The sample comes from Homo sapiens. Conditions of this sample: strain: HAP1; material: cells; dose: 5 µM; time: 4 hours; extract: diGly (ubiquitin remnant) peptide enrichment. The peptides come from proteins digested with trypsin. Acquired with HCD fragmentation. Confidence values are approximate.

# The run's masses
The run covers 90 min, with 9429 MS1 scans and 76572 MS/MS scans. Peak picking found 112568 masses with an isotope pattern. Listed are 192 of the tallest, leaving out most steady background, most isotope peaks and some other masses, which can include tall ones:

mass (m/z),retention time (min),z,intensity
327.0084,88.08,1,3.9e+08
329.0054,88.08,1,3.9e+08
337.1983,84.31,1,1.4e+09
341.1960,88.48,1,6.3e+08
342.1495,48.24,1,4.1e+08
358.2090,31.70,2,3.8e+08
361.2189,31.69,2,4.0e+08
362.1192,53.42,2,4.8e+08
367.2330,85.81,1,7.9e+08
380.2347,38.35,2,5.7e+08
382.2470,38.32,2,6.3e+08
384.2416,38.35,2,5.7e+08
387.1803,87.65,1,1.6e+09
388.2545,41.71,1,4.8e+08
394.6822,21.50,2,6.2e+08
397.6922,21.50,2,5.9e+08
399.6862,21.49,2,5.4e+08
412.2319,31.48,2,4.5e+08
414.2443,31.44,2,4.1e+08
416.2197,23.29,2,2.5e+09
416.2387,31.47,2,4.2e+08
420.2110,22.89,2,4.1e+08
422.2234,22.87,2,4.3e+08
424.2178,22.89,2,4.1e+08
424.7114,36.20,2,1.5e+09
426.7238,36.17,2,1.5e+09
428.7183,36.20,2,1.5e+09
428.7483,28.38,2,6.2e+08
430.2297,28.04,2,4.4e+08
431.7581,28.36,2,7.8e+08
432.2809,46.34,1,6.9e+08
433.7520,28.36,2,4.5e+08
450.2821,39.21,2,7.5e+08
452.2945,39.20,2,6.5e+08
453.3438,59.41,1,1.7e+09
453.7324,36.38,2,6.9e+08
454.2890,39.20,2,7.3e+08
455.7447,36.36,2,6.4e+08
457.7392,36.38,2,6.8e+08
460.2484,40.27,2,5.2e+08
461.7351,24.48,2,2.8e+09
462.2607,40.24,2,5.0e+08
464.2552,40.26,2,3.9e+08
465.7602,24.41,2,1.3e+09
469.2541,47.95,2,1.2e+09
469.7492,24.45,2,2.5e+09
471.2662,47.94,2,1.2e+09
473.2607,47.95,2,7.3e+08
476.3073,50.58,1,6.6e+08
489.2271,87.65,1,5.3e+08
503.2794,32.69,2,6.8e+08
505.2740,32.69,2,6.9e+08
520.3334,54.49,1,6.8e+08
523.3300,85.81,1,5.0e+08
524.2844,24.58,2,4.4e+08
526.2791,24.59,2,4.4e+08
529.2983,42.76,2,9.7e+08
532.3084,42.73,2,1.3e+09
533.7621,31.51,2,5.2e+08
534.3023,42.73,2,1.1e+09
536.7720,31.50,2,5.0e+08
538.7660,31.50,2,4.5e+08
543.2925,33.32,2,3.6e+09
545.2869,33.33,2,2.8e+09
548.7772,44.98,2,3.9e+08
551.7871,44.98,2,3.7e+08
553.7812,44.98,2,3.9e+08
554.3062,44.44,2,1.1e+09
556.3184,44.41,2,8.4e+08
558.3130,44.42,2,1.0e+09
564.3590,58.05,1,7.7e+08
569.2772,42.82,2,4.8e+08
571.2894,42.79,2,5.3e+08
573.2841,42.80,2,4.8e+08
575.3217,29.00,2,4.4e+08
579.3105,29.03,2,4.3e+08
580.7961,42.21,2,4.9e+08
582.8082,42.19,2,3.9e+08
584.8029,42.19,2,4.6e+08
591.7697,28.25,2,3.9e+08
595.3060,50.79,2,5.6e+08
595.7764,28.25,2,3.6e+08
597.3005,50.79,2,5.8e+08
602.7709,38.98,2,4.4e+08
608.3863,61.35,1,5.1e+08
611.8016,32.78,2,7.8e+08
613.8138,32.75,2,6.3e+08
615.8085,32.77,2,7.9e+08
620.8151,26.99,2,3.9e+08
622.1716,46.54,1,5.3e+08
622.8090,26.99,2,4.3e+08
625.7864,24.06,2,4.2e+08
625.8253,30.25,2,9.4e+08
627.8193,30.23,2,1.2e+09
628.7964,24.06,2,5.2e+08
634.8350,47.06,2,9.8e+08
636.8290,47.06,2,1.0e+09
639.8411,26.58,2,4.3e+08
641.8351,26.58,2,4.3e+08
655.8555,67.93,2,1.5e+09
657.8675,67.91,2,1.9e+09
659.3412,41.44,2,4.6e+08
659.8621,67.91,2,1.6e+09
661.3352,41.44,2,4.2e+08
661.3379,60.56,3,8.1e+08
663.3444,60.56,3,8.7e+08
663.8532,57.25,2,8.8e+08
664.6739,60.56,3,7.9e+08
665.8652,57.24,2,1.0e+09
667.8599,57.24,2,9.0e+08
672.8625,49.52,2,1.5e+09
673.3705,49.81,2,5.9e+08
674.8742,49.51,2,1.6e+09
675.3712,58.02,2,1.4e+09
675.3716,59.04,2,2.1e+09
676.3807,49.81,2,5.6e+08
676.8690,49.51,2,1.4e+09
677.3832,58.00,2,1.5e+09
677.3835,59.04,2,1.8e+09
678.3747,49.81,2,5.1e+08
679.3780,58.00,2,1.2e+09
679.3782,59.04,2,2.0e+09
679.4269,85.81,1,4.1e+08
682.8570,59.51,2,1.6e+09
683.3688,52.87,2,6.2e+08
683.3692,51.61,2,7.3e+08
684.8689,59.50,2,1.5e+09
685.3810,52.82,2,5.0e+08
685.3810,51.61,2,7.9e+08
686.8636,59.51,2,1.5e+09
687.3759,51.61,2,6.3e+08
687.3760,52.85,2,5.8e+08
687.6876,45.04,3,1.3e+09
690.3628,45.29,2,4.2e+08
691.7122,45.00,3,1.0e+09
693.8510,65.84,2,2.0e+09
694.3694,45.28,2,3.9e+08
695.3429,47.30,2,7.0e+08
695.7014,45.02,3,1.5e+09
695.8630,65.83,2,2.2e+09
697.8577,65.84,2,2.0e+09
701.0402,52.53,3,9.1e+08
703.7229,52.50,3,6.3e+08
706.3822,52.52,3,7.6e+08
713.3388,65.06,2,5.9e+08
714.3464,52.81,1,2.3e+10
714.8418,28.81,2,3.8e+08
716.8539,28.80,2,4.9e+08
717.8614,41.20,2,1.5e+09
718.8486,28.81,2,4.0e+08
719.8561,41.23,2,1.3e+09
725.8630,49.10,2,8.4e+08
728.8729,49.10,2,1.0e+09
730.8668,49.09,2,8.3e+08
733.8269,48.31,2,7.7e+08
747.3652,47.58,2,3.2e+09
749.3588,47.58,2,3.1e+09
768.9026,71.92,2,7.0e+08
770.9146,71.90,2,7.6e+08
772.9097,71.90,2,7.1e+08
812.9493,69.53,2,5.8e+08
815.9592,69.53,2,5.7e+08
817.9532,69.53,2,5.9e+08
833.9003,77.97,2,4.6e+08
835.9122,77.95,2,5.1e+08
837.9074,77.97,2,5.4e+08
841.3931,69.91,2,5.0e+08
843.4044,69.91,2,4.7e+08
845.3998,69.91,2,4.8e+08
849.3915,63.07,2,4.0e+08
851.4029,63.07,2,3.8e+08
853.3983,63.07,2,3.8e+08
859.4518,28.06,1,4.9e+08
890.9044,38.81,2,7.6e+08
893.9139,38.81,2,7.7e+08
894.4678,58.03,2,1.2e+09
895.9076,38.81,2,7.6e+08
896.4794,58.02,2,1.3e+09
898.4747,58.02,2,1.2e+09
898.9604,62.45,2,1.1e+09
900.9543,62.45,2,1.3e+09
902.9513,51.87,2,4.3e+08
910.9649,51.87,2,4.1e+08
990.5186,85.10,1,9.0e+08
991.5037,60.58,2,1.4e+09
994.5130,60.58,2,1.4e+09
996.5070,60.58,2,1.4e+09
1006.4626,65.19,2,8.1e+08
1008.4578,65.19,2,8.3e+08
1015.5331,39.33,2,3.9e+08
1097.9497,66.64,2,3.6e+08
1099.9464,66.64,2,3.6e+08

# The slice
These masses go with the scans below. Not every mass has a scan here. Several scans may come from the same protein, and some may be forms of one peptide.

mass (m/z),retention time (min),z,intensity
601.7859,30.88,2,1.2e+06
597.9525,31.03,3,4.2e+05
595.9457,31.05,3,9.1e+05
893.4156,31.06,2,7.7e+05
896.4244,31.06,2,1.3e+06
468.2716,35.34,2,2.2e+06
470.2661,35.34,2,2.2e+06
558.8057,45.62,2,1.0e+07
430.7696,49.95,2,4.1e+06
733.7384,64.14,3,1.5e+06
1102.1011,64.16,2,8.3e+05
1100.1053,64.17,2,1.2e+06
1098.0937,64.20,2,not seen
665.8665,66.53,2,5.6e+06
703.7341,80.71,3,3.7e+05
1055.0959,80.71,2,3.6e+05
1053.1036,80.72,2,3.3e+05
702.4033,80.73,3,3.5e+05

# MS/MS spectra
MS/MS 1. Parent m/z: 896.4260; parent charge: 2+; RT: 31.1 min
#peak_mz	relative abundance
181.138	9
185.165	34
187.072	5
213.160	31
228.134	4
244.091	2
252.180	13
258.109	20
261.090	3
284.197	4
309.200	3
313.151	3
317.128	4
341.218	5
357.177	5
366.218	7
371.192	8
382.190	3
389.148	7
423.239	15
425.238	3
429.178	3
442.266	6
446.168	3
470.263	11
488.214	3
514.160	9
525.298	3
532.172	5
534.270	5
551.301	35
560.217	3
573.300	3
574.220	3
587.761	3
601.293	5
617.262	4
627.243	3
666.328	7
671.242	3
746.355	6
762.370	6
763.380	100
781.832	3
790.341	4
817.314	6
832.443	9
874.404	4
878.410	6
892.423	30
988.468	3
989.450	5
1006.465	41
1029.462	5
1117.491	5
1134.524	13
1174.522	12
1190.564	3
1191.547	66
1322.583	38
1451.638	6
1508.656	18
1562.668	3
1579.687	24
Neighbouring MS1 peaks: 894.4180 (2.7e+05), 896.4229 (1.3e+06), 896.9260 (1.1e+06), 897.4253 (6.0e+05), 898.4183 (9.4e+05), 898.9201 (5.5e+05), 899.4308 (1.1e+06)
Peak identities:
181.138	y1 +R[+6.0201]
309.200	y2 +Q
366.218	y3 +G
423.239	y4 +G
551.301	y5 +Q
666.328	y6 +D
763.380	y7 +P
892.423	y8 +E
1006.465	y9 +N
1134.524	y10 +Q
1191.547	y11 +G
1322.583	y12 +M
1451.638	y13 +E
1508.656	y14 +G
1579.687	y15 +A
790.341	y15(2+)
213.160	b2 +LV
284.197	b3 +A
341.218	b4 +G
470.263	b5 +E
601.293	b6 +M
1029.462	b10
534.270	y5-NH3
746.355	y7-NH3
874.404	y8-H2O
988.468	y9-H2O
989.450	y9-NH3
1117.491	y10-NH3
1174.522	y11-NH3
587.761	y11-NH3(2+)
1562.668	y15-NH3
781.832	y15-NH3(2+)
185.165	a2
442.266	a5
187.072	internal GE
228.134	internal VAG
244.091	internal NE
258.109	internal AGE
261.090	internal EM
317.128	internal MGQ
357.177	internal VAGE
389.148	internal AGEM
446.168	internal EMGQ
Best match: LVAGEMGQNEPDQGGQR[+6.0201]
Confidence: very strong
Source protein: 3-hydroxyacyl-CoA dehydrogenase type-2 (HSD17B10, Q99714)

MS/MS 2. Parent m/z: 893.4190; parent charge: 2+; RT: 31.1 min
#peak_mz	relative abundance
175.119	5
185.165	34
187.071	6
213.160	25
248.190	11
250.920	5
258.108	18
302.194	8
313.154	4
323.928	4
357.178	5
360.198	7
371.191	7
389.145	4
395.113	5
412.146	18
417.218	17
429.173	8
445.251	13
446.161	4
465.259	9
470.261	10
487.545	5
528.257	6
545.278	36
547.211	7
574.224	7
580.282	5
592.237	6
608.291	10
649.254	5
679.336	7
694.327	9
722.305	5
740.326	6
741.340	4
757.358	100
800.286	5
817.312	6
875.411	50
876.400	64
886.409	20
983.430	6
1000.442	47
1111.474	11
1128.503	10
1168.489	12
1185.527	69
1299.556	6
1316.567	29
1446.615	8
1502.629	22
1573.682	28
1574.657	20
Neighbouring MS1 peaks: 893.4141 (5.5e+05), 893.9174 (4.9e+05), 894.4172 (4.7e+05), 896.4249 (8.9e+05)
Relative to scan 1, the neutral mass is about 6.01 Da lighter. Shared peaks include scan 1's b2 and b5. Moved by the same mass: that scan's y1 to 175.119, y3 to 360.198, y4 to 417.218, y5 to 545.278, y7 to 757.358.
Peak identities:
175.119	y1 +R
360.198	y3 +GQ
417.218	y4 +G
545.278	y5 +Q
757.358	y7 +PD
886.409	y8 +E
1000.442	y9 +N
1128.503	y10 +Q
1185.527	y11 +G
1316.567	y12 +M
1502.629	y14 +GE
1573.682	y15 +A
213.160	b2 +LV
470.261	b5 +AGE
528.257	y5-NH3
740.326	y7-NH3
983.430	y9-NH3
1111.474	y10-NH3
1168.489	y11-NH3
185.165	a2
187.071	internal GE
258.108	internal AGE
357.178	internal VAGE
429.173	internal GQNE
Best match: LVAGEMGQNEPDQGGQR
Confidence: very strong
Source protein: 3-hydroxyacyl-CoA dehydrogenase type-2 (HSD17B10, Q99714)

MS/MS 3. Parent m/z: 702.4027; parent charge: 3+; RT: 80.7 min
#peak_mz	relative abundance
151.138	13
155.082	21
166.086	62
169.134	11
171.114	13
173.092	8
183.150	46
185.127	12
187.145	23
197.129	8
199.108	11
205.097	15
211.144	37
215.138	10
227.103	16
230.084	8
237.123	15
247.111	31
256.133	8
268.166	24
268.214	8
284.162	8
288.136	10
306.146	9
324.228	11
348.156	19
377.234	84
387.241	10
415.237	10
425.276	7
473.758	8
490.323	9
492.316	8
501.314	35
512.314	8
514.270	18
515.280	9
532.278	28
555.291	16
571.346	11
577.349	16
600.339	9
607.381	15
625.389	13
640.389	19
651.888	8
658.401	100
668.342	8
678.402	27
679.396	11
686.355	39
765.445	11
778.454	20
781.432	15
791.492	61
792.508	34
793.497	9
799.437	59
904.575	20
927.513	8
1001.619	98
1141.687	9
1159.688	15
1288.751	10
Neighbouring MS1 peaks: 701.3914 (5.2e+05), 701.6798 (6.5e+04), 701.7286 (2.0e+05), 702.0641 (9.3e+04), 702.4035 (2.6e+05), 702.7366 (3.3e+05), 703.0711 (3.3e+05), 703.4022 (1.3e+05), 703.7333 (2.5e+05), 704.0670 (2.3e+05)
Peak identities:
151.138	y1 +K[+4.0251]
377.234	y3 +PE
490.323	y4 +L
577.349	y5 +S
678.402	y6 +T
791.492	y7 +L
904.575	y8 +L
1001.619	y9 +P
501.314	y9(2+)
1159.688	y11 +GT
247.111	b2 +VM[+15.9949]
348.156	b3 +T
532.278	b5 +IA
686.355	b7 +PG
799.437	b8 +L
387.241	y7-H2O(2+)
492.316	y9-H2O(2+)
1141.687	y11-H2O
571.346	y11-H2O(2+)
1288.751	y12-H2O
778.454	y15-H2O(2+)
284.162	b3-CH4SO
514.270	b5-H2O
668.342	b7-H2O
781.432	b8-H2O
155.082	internal PG
171.114	internal GL
183.150	internal PL-CO
185.127	internal IA
187.145	internal TI-CO
197.129	internal TI-H2O
199.108	internal TP
205.097	internal FG
211.144	internal PL
215.138	internal TI
227.103	internal PE
268.166	internal PGL
288.136	internal FGT-H2O
306.146	internal FGT
324.228	internal PLL
415.237	internal PGLF
425.276	internal TPLL
625.389	internal PLLTSL
Best match: VM[+15.9949]TIAPGLFGTPLLTSLPEK[+4.0251]
Confidence: very strong
Source protein: 3-hydroxyacyl-CoA dehydrogenase type-2 (HSD17B10, Q99714)

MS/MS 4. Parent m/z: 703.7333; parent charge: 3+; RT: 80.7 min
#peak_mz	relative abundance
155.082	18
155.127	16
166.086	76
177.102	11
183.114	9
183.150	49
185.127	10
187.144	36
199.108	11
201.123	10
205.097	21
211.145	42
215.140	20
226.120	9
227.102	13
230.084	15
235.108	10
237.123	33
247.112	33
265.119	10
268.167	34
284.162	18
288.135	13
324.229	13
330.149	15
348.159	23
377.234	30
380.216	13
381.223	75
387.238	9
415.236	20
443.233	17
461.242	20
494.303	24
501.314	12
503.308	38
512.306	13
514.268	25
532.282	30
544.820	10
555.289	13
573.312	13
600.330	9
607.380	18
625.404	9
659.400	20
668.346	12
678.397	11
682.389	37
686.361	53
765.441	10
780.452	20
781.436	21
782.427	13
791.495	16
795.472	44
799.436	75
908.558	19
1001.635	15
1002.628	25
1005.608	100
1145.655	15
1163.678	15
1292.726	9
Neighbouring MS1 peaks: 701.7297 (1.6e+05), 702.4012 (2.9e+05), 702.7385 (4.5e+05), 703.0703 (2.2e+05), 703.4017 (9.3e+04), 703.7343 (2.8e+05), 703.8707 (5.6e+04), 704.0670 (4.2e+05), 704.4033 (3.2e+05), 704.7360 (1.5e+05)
Compared with scan 3, this peptide measures about 3.99 Da heavier. Recurring here: scan 3's b2, b3, b5, b7 and b8. Shifted by that mass: that scan's y1 to 155.127, y3 to 381.223, y4 to 494.303, y6 to 682.389, y7 to 795.472.
Peak identities:
155.127	y1 +K[+8.0142]
381.223	y3 +PE
494.303	y4 +L
682.389	y6 +TS
795.472	y7 +L
908.558	y8 +L
1005.608	y9 +P
503.308	y9(2+)
1163.678	y11 +GT
247.112	b2 +VM[+15.9949]
348.159	b3 +T
461.242	b4 +I
532.282	b5 +A
686.361	b7 +PG
799.436	b8 +L
544.820	y10-H2O(2+)
1145.655	y11-H2O
1292.726	y12-H2O
780.452	y15-H2O(2+)
183.114	b2-CH4SO
284.162	b3-CH4SO
330.149	b3-H2O
443.233	b4-H2O
514.268	b5-H2O
668.346	b7-H2O
781.436	b8-H2O
155.082	internal PG
177.102	internal FG-CO
183.150	internal PL-CO
185.127	internal IA
187.144	internal TI-CO
199.108	internal TP
201.123	internal SL
205.097	internal FG
211.145	internal PL
215.140	internal TI
226.120	internal APG
227.102	internal PE
268.167	internal PGL
324.229	internal PLL
415.236	internal PGLF
512.306	internal PLLTS
Best match: VM[+15.9949]TIAPGLFGTPLLTSLPEK[+8.0142]
Confidence: very strong
Source protein: 3-hydroxyacyl-CoA dehydrogenase type-2 (HSD17B10, Q99714)

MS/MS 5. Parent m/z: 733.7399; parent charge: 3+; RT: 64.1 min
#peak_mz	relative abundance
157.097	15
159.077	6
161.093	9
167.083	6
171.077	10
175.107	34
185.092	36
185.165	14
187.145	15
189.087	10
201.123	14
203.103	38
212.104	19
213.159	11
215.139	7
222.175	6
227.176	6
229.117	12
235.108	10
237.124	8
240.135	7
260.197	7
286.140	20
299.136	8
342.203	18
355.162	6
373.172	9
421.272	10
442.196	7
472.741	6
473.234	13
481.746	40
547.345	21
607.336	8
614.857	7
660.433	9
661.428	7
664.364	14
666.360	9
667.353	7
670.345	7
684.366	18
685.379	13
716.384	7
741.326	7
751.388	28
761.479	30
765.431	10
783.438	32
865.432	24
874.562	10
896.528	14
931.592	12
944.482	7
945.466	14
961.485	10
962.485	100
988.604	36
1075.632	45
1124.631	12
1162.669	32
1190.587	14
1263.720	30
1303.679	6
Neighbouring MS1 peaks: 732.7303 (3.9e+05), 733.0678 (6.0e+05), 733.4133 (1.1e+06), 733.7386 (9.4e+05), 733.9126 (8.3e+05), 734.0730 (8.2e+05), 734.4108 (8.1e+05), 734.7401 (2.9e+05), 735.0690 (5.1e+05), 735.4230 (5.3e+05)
Peak identities:
222.175	y2 +AK[+4.0251]
421.272	y4 +AQ
607.336	y6 +GE
664.364	y7 +G
751.388	y8 +S
865.432	y9 +N
962.485	y10 +P
481.746	y10(2+)
1190.587	y12 +DL
1303.679	y13 +L
213.159	b2 +LV
684.366	b8
783.438	b9 +V
896.528	b10 +L
1124.631	b12 +LD
944.482	y10-H2O
945.466	y10-NH3
472.741	y10-H2O(2+)
473.234	y10-NH3(2+)
666.360	b8-H2O
765.431	b9-H2O
185.165	a2
157.097	internal VG
159.077	internal AS
201.123	internal LD-CO
212.104	internal PN
227.176	internal LL
229.117	internal LD
299.136	internal PNS
342.203	internal LLD
Best match: LVGQGASAVLLDLPNSGGEAQAK[+4.0251]
Confidence: very strong
Source protein: 3-hydroxyacyl-CoA dehydrogenase type-2 (HSD17B10, Q99714)

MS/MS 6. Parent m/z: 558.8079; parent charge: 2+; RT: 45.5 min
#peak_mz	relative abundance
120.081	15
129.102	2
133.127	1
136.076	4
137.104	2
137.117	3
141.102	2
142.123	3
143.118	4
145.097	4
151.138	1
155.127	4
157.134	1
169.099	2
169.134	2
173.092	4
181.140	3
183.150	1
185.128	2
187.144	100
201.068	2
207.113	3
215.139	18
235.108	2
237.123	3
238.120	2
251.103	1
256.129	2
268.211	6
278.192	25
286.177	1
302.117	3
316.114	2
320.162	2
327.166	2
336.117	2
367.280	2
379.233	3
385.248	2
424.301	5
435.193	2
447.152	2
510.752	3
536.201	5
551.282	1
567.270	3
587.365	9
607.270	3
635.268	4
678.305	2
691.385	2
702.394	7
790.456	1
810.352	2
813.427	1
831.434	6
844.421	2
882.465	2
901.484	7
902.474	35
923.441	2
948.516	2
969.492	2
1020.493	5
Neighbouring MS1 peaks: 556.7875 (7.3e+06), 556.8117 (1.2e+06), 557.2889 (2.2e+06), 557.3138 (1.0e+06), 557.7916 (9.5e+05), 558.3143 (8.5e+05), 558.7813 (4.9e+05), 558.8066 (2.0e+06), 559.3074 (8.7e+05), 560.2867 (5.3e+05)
Peak identities: none
Best match: not identified

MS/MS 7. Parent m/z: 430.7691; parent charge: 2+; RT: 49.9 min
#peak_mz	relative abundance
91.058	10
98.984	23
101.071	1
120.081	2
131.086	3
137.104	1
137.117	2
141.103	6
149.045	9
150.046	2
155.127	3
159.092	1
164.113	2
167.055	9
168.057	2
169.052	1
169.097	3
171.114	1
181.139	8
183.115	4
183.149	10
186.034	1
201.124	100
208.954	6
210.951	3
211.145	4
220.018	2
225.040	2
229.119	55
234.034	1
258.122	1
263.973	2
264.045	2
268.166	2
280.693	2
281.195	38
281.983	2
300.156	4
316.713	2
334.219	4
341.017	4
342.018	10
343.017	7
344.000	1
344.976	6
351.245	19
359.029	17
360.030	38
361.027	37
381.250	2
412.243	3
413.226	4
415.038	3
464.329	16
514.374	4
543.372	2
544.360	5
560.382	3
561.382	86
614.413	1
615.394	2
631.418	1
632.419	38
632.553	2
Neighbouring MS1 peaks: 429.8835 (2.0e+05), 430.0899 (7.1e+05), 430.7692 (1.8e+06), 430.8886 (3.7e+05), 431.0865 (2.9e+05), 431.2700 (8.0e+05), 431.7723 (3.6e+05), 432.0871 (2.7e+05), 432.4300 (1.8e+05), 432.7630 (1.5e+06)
Peak identities:
181.139	y1 +R[+6.0201]
351.245	y3 +GI
464.329	y4 +I
561.382	y5 +P
281.195	y5(2+)
632.419	y6 +A
316.713	y6(2+)
229.119	b2 +DL
300.156	b3 +A
164.113	y1-NH3
334.219	y3-NH3
544.360	y5-NH3
615.394	y6-NH3
201.124	a2
141.103	internal AP-CO
169.097	internal AP
171.114	internal IG
183.149	internal PI-CO
211.145	internal PI
268.166	internal PIG
381.250	internal PIGI
Best match: DLAPIGIR[+6.0201]
Confidence: very strong
Source protein: 3-hydroxyacyl-CoA dehydrogenase type-2 (HSD17B10, Q99714)

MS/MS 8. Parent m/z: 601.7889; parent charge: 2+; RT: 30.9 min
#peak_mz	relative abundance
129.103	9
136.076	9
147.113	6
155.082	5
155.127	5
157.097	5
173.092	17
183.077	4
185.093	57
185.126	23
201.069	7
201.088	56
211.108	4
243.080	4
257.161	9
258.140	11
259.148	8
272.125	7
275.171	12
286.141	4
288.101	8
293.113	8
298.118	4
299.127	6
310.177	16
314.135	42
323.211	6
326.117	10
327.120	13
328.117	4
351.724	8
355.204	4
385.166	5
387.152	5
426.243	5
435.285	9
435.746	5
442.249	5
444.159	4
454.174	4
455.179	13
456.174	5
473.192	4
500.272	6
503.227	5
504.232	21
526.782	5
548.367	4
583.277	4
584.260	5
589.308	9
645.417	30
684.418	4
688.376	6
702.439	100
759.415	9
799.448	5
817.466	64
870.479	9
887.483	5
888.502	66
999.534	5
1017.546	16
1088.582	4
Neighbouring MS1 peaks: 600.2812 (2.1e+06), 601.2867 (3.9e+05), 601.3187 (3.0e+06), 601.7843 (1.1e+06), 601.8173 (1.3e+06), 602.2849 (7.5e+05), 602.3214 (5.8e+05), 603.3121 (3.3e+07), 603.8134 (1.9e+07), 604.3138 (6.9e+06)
Peak identities:
155.127	y1 +K[+8.0142]
355.204	y3 +AE
426.243	y4 +A
589.308	y5 +Y
688.376	y6 +V
759.415	y7 +A
887.483	y8 +Q
444.159	b3 +C[+125.0477]SQ
201.069	a1
288.101	a2
136.076	imm(Y)
Best match: C[+125.0477]SQAVYAAEK[+8.0142]
Confidence: weak
Source protein: Cysteine and glycine-rich protein 1 (CSRP1, P21291), if the peptide is right

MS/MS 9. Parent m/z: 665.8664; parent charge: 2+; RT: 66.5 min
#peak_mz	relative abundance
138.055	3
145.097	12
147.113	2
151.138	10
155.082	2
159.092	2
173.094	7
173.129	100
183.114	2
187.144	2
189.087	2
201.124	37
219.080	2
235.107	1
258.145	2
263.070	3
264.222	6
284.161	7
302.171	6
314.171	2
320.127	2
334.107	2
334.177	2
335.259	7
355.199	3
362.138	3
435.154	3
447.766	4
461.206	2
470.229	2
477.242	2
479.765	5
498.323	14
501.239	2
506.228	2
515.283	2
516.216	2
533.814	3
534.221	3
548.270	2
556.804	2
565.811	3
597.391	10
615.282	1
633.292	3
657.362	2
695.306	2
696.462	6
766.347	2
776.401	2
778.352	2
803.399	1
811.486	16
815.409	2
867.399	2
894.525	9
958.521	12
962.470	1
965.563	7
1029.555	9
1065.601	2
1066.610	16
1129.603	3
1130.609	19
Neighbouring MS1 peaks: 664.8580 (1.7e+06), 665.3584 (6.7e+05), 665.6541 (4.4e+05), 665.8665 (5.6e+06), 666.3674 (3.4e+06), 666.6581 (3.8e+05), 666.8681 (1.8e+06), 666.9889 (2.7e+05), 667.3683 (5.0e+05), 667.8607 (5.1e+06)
Peak identities: none
Best match: no confident match

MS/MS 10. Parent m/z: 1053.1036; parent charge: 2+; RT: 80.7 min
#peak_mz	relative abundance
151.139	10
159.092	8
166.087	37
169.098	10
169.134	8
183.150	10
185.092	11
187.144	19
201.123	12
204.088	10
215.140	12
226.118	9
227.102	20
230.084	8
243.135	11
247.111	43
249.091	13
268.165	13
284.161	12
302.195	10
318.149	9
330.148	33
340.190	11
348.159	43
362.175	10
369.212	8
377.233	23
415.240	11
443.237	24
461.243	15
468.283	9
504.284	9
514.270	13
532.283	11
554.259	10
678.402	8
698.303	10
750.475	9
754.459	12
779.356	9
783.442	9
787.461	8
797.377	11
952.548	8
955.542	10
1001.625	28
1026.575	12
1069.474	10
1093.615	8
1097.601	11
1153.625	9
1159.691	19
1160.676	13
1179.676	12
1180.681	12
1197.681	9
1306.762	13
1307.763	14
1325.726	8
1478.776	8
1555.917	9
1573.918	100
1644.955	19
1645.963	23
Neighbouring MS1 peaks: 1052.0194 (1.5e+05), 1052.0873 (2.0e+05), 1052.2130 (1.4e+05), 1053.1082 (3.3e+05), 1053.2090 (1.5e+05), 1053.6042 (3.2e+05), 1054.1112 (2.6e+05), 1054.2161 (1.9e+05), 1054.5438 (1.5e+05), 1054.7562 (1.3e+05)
Same neutral mass as scan 3, at another charge and at about the same time. The peaks in common include scan 3's b2, b3, b5, y1, y3, y6, y9 and y11.
Peak identities:
151.139	y1 +K[+4.0251]
377.233	y3 +PE
678.402	y6 +TSL
1001.625	y9 +PLL
1159.691	y11 +GT
1306.762	y12 +F
1573.918	y15 +PGL
787.461	y15(2+)
1644.955	y16 +A
247.111	b2 +VM[+15.9949]
348.159	b3 +T
461.243	b4 +I
532.283	b5 +A
1555.917	y15-H2O
284.161	b3-CH4SO
330.148	b3-H2O
443.237	b4-H2O
468.283	b5-CH4SO
514.270	b5-H2O
504.284	a5
169.098	internal AP
187.144	internal TI-CO
201.123	internal SL
215.140	internal TI
226.118	internal APG
227.102	internal PE
249.091	internal M[+15.9949]T
268.165	internal PGL
340.190	internal LPE
362.175	internal M[+15.9949]TI
369.212	internal GTPL
1307.763	y12 isotope
1645.963	y16 isotope
Best match: VM[+15.9949]TIAPGLFGTPLLTSLPEK[+4.0251]
Confidence: very strong
Source protein: 3-hydroxyacyl-CoA dehydrogenase type-2 (HSD17B10, Q99714)

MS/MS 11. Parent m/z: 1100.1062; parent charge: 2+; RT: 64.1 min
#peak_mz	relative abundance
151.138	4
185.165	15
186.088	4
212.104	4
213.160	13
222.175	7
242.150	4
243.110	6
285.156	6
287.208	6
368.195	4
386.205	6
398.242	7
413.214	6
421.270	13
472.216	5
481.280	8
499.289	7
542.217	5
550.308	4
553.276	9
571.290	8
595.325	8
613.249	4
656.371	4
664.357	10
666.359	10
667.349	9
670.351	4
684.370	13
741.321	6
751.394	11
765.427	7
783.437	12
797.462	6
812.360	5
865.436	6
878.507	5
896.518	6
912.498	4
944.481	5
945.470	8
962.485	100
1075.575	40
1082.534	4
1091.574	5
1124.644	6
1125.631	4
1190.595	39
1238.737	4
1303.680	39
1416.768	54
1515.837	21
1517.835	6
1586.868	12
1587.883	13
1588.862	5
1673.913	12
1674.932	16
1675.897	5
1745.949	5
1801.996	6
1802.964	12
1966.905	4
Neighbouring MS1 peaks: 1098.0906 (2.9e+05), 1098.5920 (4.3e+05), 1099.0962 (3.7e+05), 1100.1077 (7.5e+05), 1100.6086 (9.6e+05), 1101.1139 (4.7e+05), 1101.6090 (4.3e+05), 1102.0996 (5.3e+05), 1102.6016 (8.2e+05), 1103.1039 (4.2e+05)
Same neutral mass as scan 5, at another charge and at about the same time. Recurring here: that scan's y2, y4, y7, y8, y9, y10, y12 and y13.
Peak identities:
151.138	y1 +K[+4.0251]
222.175	y2 +A
421.270	y4 +AQ
550.308	y5 +E
664.357	y7 +GG
751.394	y8 +S
865.436	y9 +N
962.485	y10 +P
1075.575	y11 +L
1190.595	y12 +D
1303.680	y13 +L
1416.768	y14 +L
1515.837	y15 +V
1586.868	y16 +A
1673.913	y17 +S
213.160	b2 +LV
398.242	b4 +GQ
684.370	b8
783.437	b9 +V
896.518	b10 +L
1124.644	b12 +LD
944.481	y10-H2O
945.470	y10-NH3
595.325	b7-H2O
666.359	b8-H2O
667.349	b8-NH3
765.427	b9-H2O
878.507	b10-H2O
1517.835	b16-H2O
185.165	a2
656.371	a8
1091.574	parent-NH3(2+)
186.088	internal GQ
212.104	internal PN
243.110	internal GQG
285.156	internal VGQ
1587.883	y16 isotope
Best match: LVGQGASAVLLDLPNSGGEAQAK[+4.0251]
Confidence: very strong
Source protein: 3-hydroxyacyl-CoA dehydrogenase type-2 (HSD17B10, Q99714)

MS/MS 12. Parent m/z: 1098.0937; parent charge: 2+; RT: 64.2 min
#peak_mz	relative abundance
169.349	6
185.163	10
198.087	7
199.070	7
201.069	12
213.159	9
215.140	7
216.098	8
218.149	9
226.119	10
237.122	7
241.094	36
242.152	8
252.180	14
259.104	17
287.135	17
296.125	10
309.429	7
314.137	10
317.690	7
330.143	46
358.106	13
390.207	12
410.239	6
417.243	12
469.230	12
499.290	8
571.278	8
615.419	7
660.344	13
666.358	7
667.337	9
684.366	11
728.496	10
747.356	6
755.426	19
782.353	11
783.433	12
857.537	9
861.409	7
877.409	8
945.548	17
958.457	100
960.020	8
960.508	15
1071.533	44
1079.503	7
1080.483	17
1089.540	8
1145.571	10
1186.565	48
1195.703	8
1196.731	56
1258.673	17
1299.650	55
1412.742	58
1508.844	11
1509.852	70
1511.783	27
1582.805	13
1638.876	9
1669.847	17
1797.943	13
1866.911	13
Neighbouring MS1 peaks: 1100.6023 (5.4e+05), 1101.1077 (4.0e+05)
Compared with scan 11, the neutral mass is about 4.03 Da lighter. The peaks in common include that scan's b2, b8 and b9. Shifted by that mass: that scan's y2 to 218.149, y4 to 417.243, y7 to 660.344, y8 to 747.356, y9 to 861.409.
Peak identities:
218.149	y2 +AK
417.243	y4 +AQ
660.344	y7 +GGE
747.356	y8 +S
861.409	y9 +N
958.457	y10 +P
1071.533	y11 +L
1186.565	y12 +D
1299.650	y13 +L
1412.742	y14 +L
1511.783	y15 +V
1669.847	y17 +SA
1797.943	y19 +GA
213.159	b2 +LV
684.366	b8
783.433	b9 +V
666.358	b8-H2O
667.337	b8-NH3
185.163	a2
198.087	internal GAS-H2O
216.098	internal GAS
241.094	internal NSG-H2O
259.104	internal NSG
287.135	internal GASA
Best match: LVGQGASAVLLDLPNSGGEAQAK
Confidence: very strong
Source protein: 3-hydroxyacyl-CoA dehydrogenase type-2 (HSD17B10, Q99714)

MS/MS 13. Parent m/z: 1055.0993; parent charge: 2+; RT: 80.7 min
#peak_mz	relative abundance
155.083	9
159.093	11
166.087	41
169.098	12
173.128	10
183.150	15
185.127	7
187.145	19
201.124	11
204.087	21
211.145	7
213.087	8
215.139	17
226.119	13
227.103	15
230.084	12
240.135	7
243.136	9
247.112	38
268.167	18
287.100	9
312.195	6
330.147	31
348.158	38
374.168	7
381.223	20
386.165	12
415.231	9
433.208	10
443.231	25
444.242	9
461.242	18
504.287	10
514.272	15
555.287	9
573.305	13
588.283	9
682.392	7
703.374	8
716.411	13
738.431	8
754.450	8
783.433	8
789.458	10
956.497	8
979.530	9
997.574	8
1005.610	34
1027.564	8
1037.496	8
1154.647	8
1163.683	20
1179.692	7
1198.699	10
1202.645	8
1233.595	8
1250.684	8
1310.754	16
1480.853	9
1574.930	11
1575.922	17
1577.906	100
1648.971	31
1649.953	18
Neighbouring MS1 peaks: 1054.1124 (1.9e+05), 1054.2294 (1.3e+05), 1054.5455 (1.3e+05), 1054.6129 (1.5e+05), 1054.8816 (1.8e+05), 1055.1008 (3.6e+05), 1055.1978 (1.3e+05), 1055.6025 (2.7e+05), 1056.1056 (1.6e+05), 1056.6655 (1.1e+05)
The same neutral mass as scan 4, at another charge and at about the same time. Shared peaks include scan 4's b2, b3, b4, y3, y6, y9 and y11.
Peak identities:
381.223	y3 +PEK[+8.0142]
682.392	y6 +TSL
1005.610	y9 +PLL
1163.683	y11 +GT
1310.754	y12 +F
1480.853	y14 +GL
1577.906	y15 +P
789.458	y15(2+)
247.112	b2 +VM[+15.9949]
348.158	b3 +T
461.242	b4 +I
330.147	b3-H2O
443.231	b4-H2O
514.272	b5-H2O
155.083	internal PG
169.098	internal AP
173.128	internal SL-CO
183.150	internal PL-CO
185.127	internal IA
187.145	internal TI-CO
201.124	internal SL
211.145	internal PL
215.139	internal TI
226.119	internal APG
227.103	internal PE
268.167	internal PGL
312.195	internal TPL
573.305	internal PGLFGT
Best match: VM[+15.9949]TIAPGLFGTPLLTSLPEK[+8.0142]
Confidence: very strong
Source protein: 3-hydroxyacyl-CoA dehydrogenase type-2 (HSD17B10, Q99714)

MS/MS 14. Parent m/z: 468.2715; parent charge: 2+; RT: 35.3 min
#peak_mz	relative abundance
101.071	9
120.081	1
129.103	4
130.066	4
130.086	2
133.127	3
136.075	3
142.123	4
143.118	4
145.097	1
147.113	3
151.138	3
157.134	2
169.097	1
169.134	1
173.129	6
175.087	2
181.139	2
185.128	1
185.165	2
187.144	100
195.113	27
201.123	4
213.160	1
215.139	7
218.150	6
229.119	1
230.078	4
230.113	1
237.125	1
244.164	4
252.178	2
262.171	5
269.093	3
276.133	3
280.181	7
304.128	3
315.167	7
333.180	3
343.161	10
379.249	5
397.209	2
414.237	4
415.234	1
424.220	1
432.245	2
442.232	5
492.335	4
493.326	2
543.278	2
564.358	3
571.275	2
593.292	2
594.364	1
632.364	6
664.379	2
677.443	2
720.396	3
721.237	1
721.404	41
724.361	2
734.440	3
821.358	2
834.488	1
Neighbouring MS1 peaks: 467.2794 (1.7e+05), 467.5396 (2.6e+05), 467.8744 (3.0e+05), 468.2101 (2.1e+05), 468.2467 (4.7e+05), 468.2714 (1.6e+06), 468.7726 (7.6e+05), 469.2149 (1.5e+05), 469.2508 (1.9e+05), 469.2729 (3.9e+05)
Peak identities:
151.138	y1 +K[+4.0251]
280.181	y2 +E
379.249	y3 +V
492.335	y4 +L
664.379	y6 +GD
721.404	y7 +G
834.488	y8 +I
215.139	b2 +TI
133.127	y1-H2O
262.171	y2-H2O
187.144	a2
244.164	a3
185.165	internal LV-CO
201.123	internal DL-CO
213.160	internal LV
229.119	internal DL
230.078	internal GGD
343.161	internal IGGD
Best match: TIGGDLVEK[+4.0251]
Confidence: very strong
Source protein: Phenylalanine--tRNA ligase, mitochondrial (FARS2, O95363)

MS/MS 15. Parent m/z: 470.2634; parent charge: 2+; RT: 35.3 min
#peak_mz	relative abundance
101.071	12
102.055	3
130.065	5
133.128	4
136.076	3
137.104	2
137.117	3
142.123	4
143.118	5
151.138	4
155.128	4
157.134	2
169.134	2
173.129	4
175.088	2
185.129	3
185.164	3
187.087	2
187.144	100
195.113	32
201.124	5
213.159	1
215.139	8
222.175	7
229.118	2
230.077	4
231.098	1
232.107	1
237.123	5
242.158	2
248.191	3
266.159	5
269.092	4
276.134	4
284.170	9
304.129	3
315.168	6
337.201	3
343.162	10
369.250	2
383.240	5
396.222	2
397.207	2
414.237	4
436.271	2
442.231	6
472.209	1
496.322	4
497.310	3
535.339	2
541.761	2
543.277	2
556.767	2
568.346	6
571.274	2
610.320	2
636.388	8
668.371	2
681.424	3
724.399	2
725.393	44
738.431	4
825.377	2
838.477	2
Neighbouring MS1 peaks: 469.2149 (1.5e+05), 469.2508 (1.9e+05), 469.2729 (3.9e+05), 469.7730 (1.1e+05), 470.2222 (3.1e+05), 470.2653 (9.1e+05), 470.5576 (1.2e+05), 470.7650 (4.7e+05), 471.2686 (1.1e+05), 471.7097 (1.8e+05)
Compared with scan 14, the neutral mass is about 3.98 Da heavier. Recurring here: scan 14's b2. Shifted by that mass: scan 14's y1 to 155.128, y2 to 284.170, y3 to 383.240, y4 to 496.322, y6 to 668.371.
Peak identities:
155.128	y1 +K[+8.0142]
284.170	y2 +E
383.240	y3 +V
496.322	y4 +L
668.371	y6 +GD
725.393	y7 +G
838.477	y8 +I
215.139	b2 +TI
137.117	y1-H2O
266.159	y2-H2O
187.144	a2
185.164	internal LV-CO
201.124	internal DL-CO
213.159	internal LV
229.118	internal DL
230.077	internal GGD
343.162	internal IGGD
102.055	imm(E)
Best match: TIGGDLVEK[+8.0142]
Confidence: very strong
Source protein: Phenylalanine--tRNA ligase, mitochondrial (FARS2, O95363)

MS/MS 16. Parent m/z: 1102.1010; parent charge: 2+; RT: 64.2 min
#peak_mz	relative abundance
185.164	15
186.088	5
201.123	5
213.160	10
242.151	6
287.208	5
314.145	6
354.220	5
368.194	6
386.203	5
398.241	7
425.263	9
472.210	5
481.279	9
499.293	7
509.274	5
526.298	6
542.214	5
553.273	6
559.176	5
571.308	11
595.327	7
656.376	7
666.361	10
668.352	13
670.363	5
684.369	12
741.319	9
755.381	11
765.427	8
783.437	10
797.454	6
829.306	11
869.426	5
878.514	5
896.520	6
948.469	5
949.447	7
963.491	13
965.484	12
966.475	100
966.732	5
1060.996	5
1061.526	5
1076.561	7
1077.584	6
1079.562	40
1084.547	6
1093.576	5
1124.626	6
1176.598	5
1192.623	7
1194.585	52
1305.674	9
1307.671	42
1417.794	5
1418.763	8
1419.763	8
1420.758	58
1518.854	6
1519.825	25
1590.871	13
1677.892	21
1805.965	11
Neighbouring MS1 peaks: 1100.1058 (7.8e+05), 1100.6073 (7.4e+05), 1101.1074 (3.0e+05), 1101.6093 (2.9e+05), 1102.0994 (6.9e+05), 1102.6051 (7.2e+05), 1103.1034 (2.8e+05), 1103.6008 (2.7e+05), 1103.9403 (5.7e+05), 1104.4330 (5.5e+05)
Relative to scan 12, the neutral mass is about 8.01 Da heavier. The peaks in common include that scan's b2, b8 and b9. Shifted by that mass: that scan's y4 to 425.263, y7 to 668.352, y8 to 755.381, y9 to 869.426, y10 to 966.475.
Peak identities:
354.220	y3 +QAK[+8.0142]
425.263	y4 +A
668.352	y7 +GGE
755.381	y8 +S
869.426	y9 +N
966.475	y10 +P
1079.562	y11 +L
1194.585	y12 +D
1307.671	y13 +L
1420.758	y14 +L
1519.825	y15 +V
1590.871	y16 +A
1677.892	y17 +S
1805.965	y19 +GA
213.160	b2 +LV
398.241	b4 +GQ
526.298	b6 +GA
684.369	b8 +SA
783.437	b9 +V
896.520	b10 +L
1124.626	b12 +LD
948.469	y10-H2O
949.447	y10-NH3
509.274	b6-NH3
595.327	b7-H2O
666.361	b8-H2O
765.427	b9-H2O
878.514	b10-H2O
185.164	a2
656.376	a8
1093.576	parent-NH3(2+)
186.088	internal GQ
314.145	internal GQGA
Best match: LVGQGASAVLLDLPNSGGEAQAK[+8.0142]
Confidence: very strong
Source protein: 3-hydroxyacyl-CoA dehydrogenase type-2 (HSD17B10, Q99714)

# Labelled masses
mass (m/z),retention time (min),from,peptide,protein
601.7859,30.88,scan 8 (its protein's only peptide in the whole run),C[+125.0477]SQAVYAAEK[+8.0142] (uncertain),"CSRP1, if the peptide is right (rests on one peptide)"
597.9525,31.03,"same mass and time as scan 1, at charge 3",LVAGEMGQNEPDQGGQR[+6.0201],HSD17B10
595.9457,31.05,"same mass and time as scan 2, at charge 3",LVAGEMGQNEPDQGGQR,HSD17B10
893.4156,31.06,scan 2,LVAGEMGQNEPDQGGQR,HSD17B10
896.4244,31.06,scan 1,LVAGEMGQNEPDQGGQR[+6.0201],HSD17B10
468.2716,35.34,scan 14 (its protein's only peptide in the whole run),TIGGDLVEK[+4.0251],FARS2 (rests on one peptide)
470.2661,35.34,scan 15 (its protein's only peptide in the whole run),TIGGDLVEK[+8.0142],FARS2 (rests on one peptide)
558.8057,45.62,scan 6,unlabelled,-
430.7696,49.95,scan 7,DLAPIGIR[+6.0201],HSD17B10
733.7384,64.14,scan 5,LVGQGASAVLLDLPNSGGEAQAK[+4.0251],HSD17B10
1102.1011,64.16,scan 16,LVGQGASAVLLDLPNSGGEAQAK[+8.0142],HSD17B10
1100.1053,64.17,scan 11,LVGQGASAVLLDLPNSGGEAQAK[+4.0251],HSD17B10
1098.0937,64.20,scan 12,LVGQGASAVLLDLPNSGGEAQAK,HSD17B10
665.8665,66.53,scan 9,unlabelled,-
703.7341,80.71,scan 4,VM[+15.9949]TIAPGLFGTPLLTSLPEK[+8.0142],HSD17B10
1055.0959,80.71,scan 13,VM[+15.9949]TIAPGLFGTPLLTSLPEK[+8.0142],HSD17B10
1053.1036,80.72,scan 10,VM[+15.9949]TIAPGLFGTPLLTSLPEK[+4.0251],HSD17B10
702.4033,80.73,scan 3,VM[+15.9949]TIAPGLFGTPLLTSLPEK[+4.0251],HSD17B10

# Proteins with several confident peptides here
- Scans 1, 2, 3, 4, 5, 7, 10, 11, 12, 13 and 16: 4 peptides of 3-hydroxyacyl-CoA dehydrogenase type-2 (HSD17B10, Q99714). These scans cover residues 30-52, 131-147 and 185-212 of its 261 residues.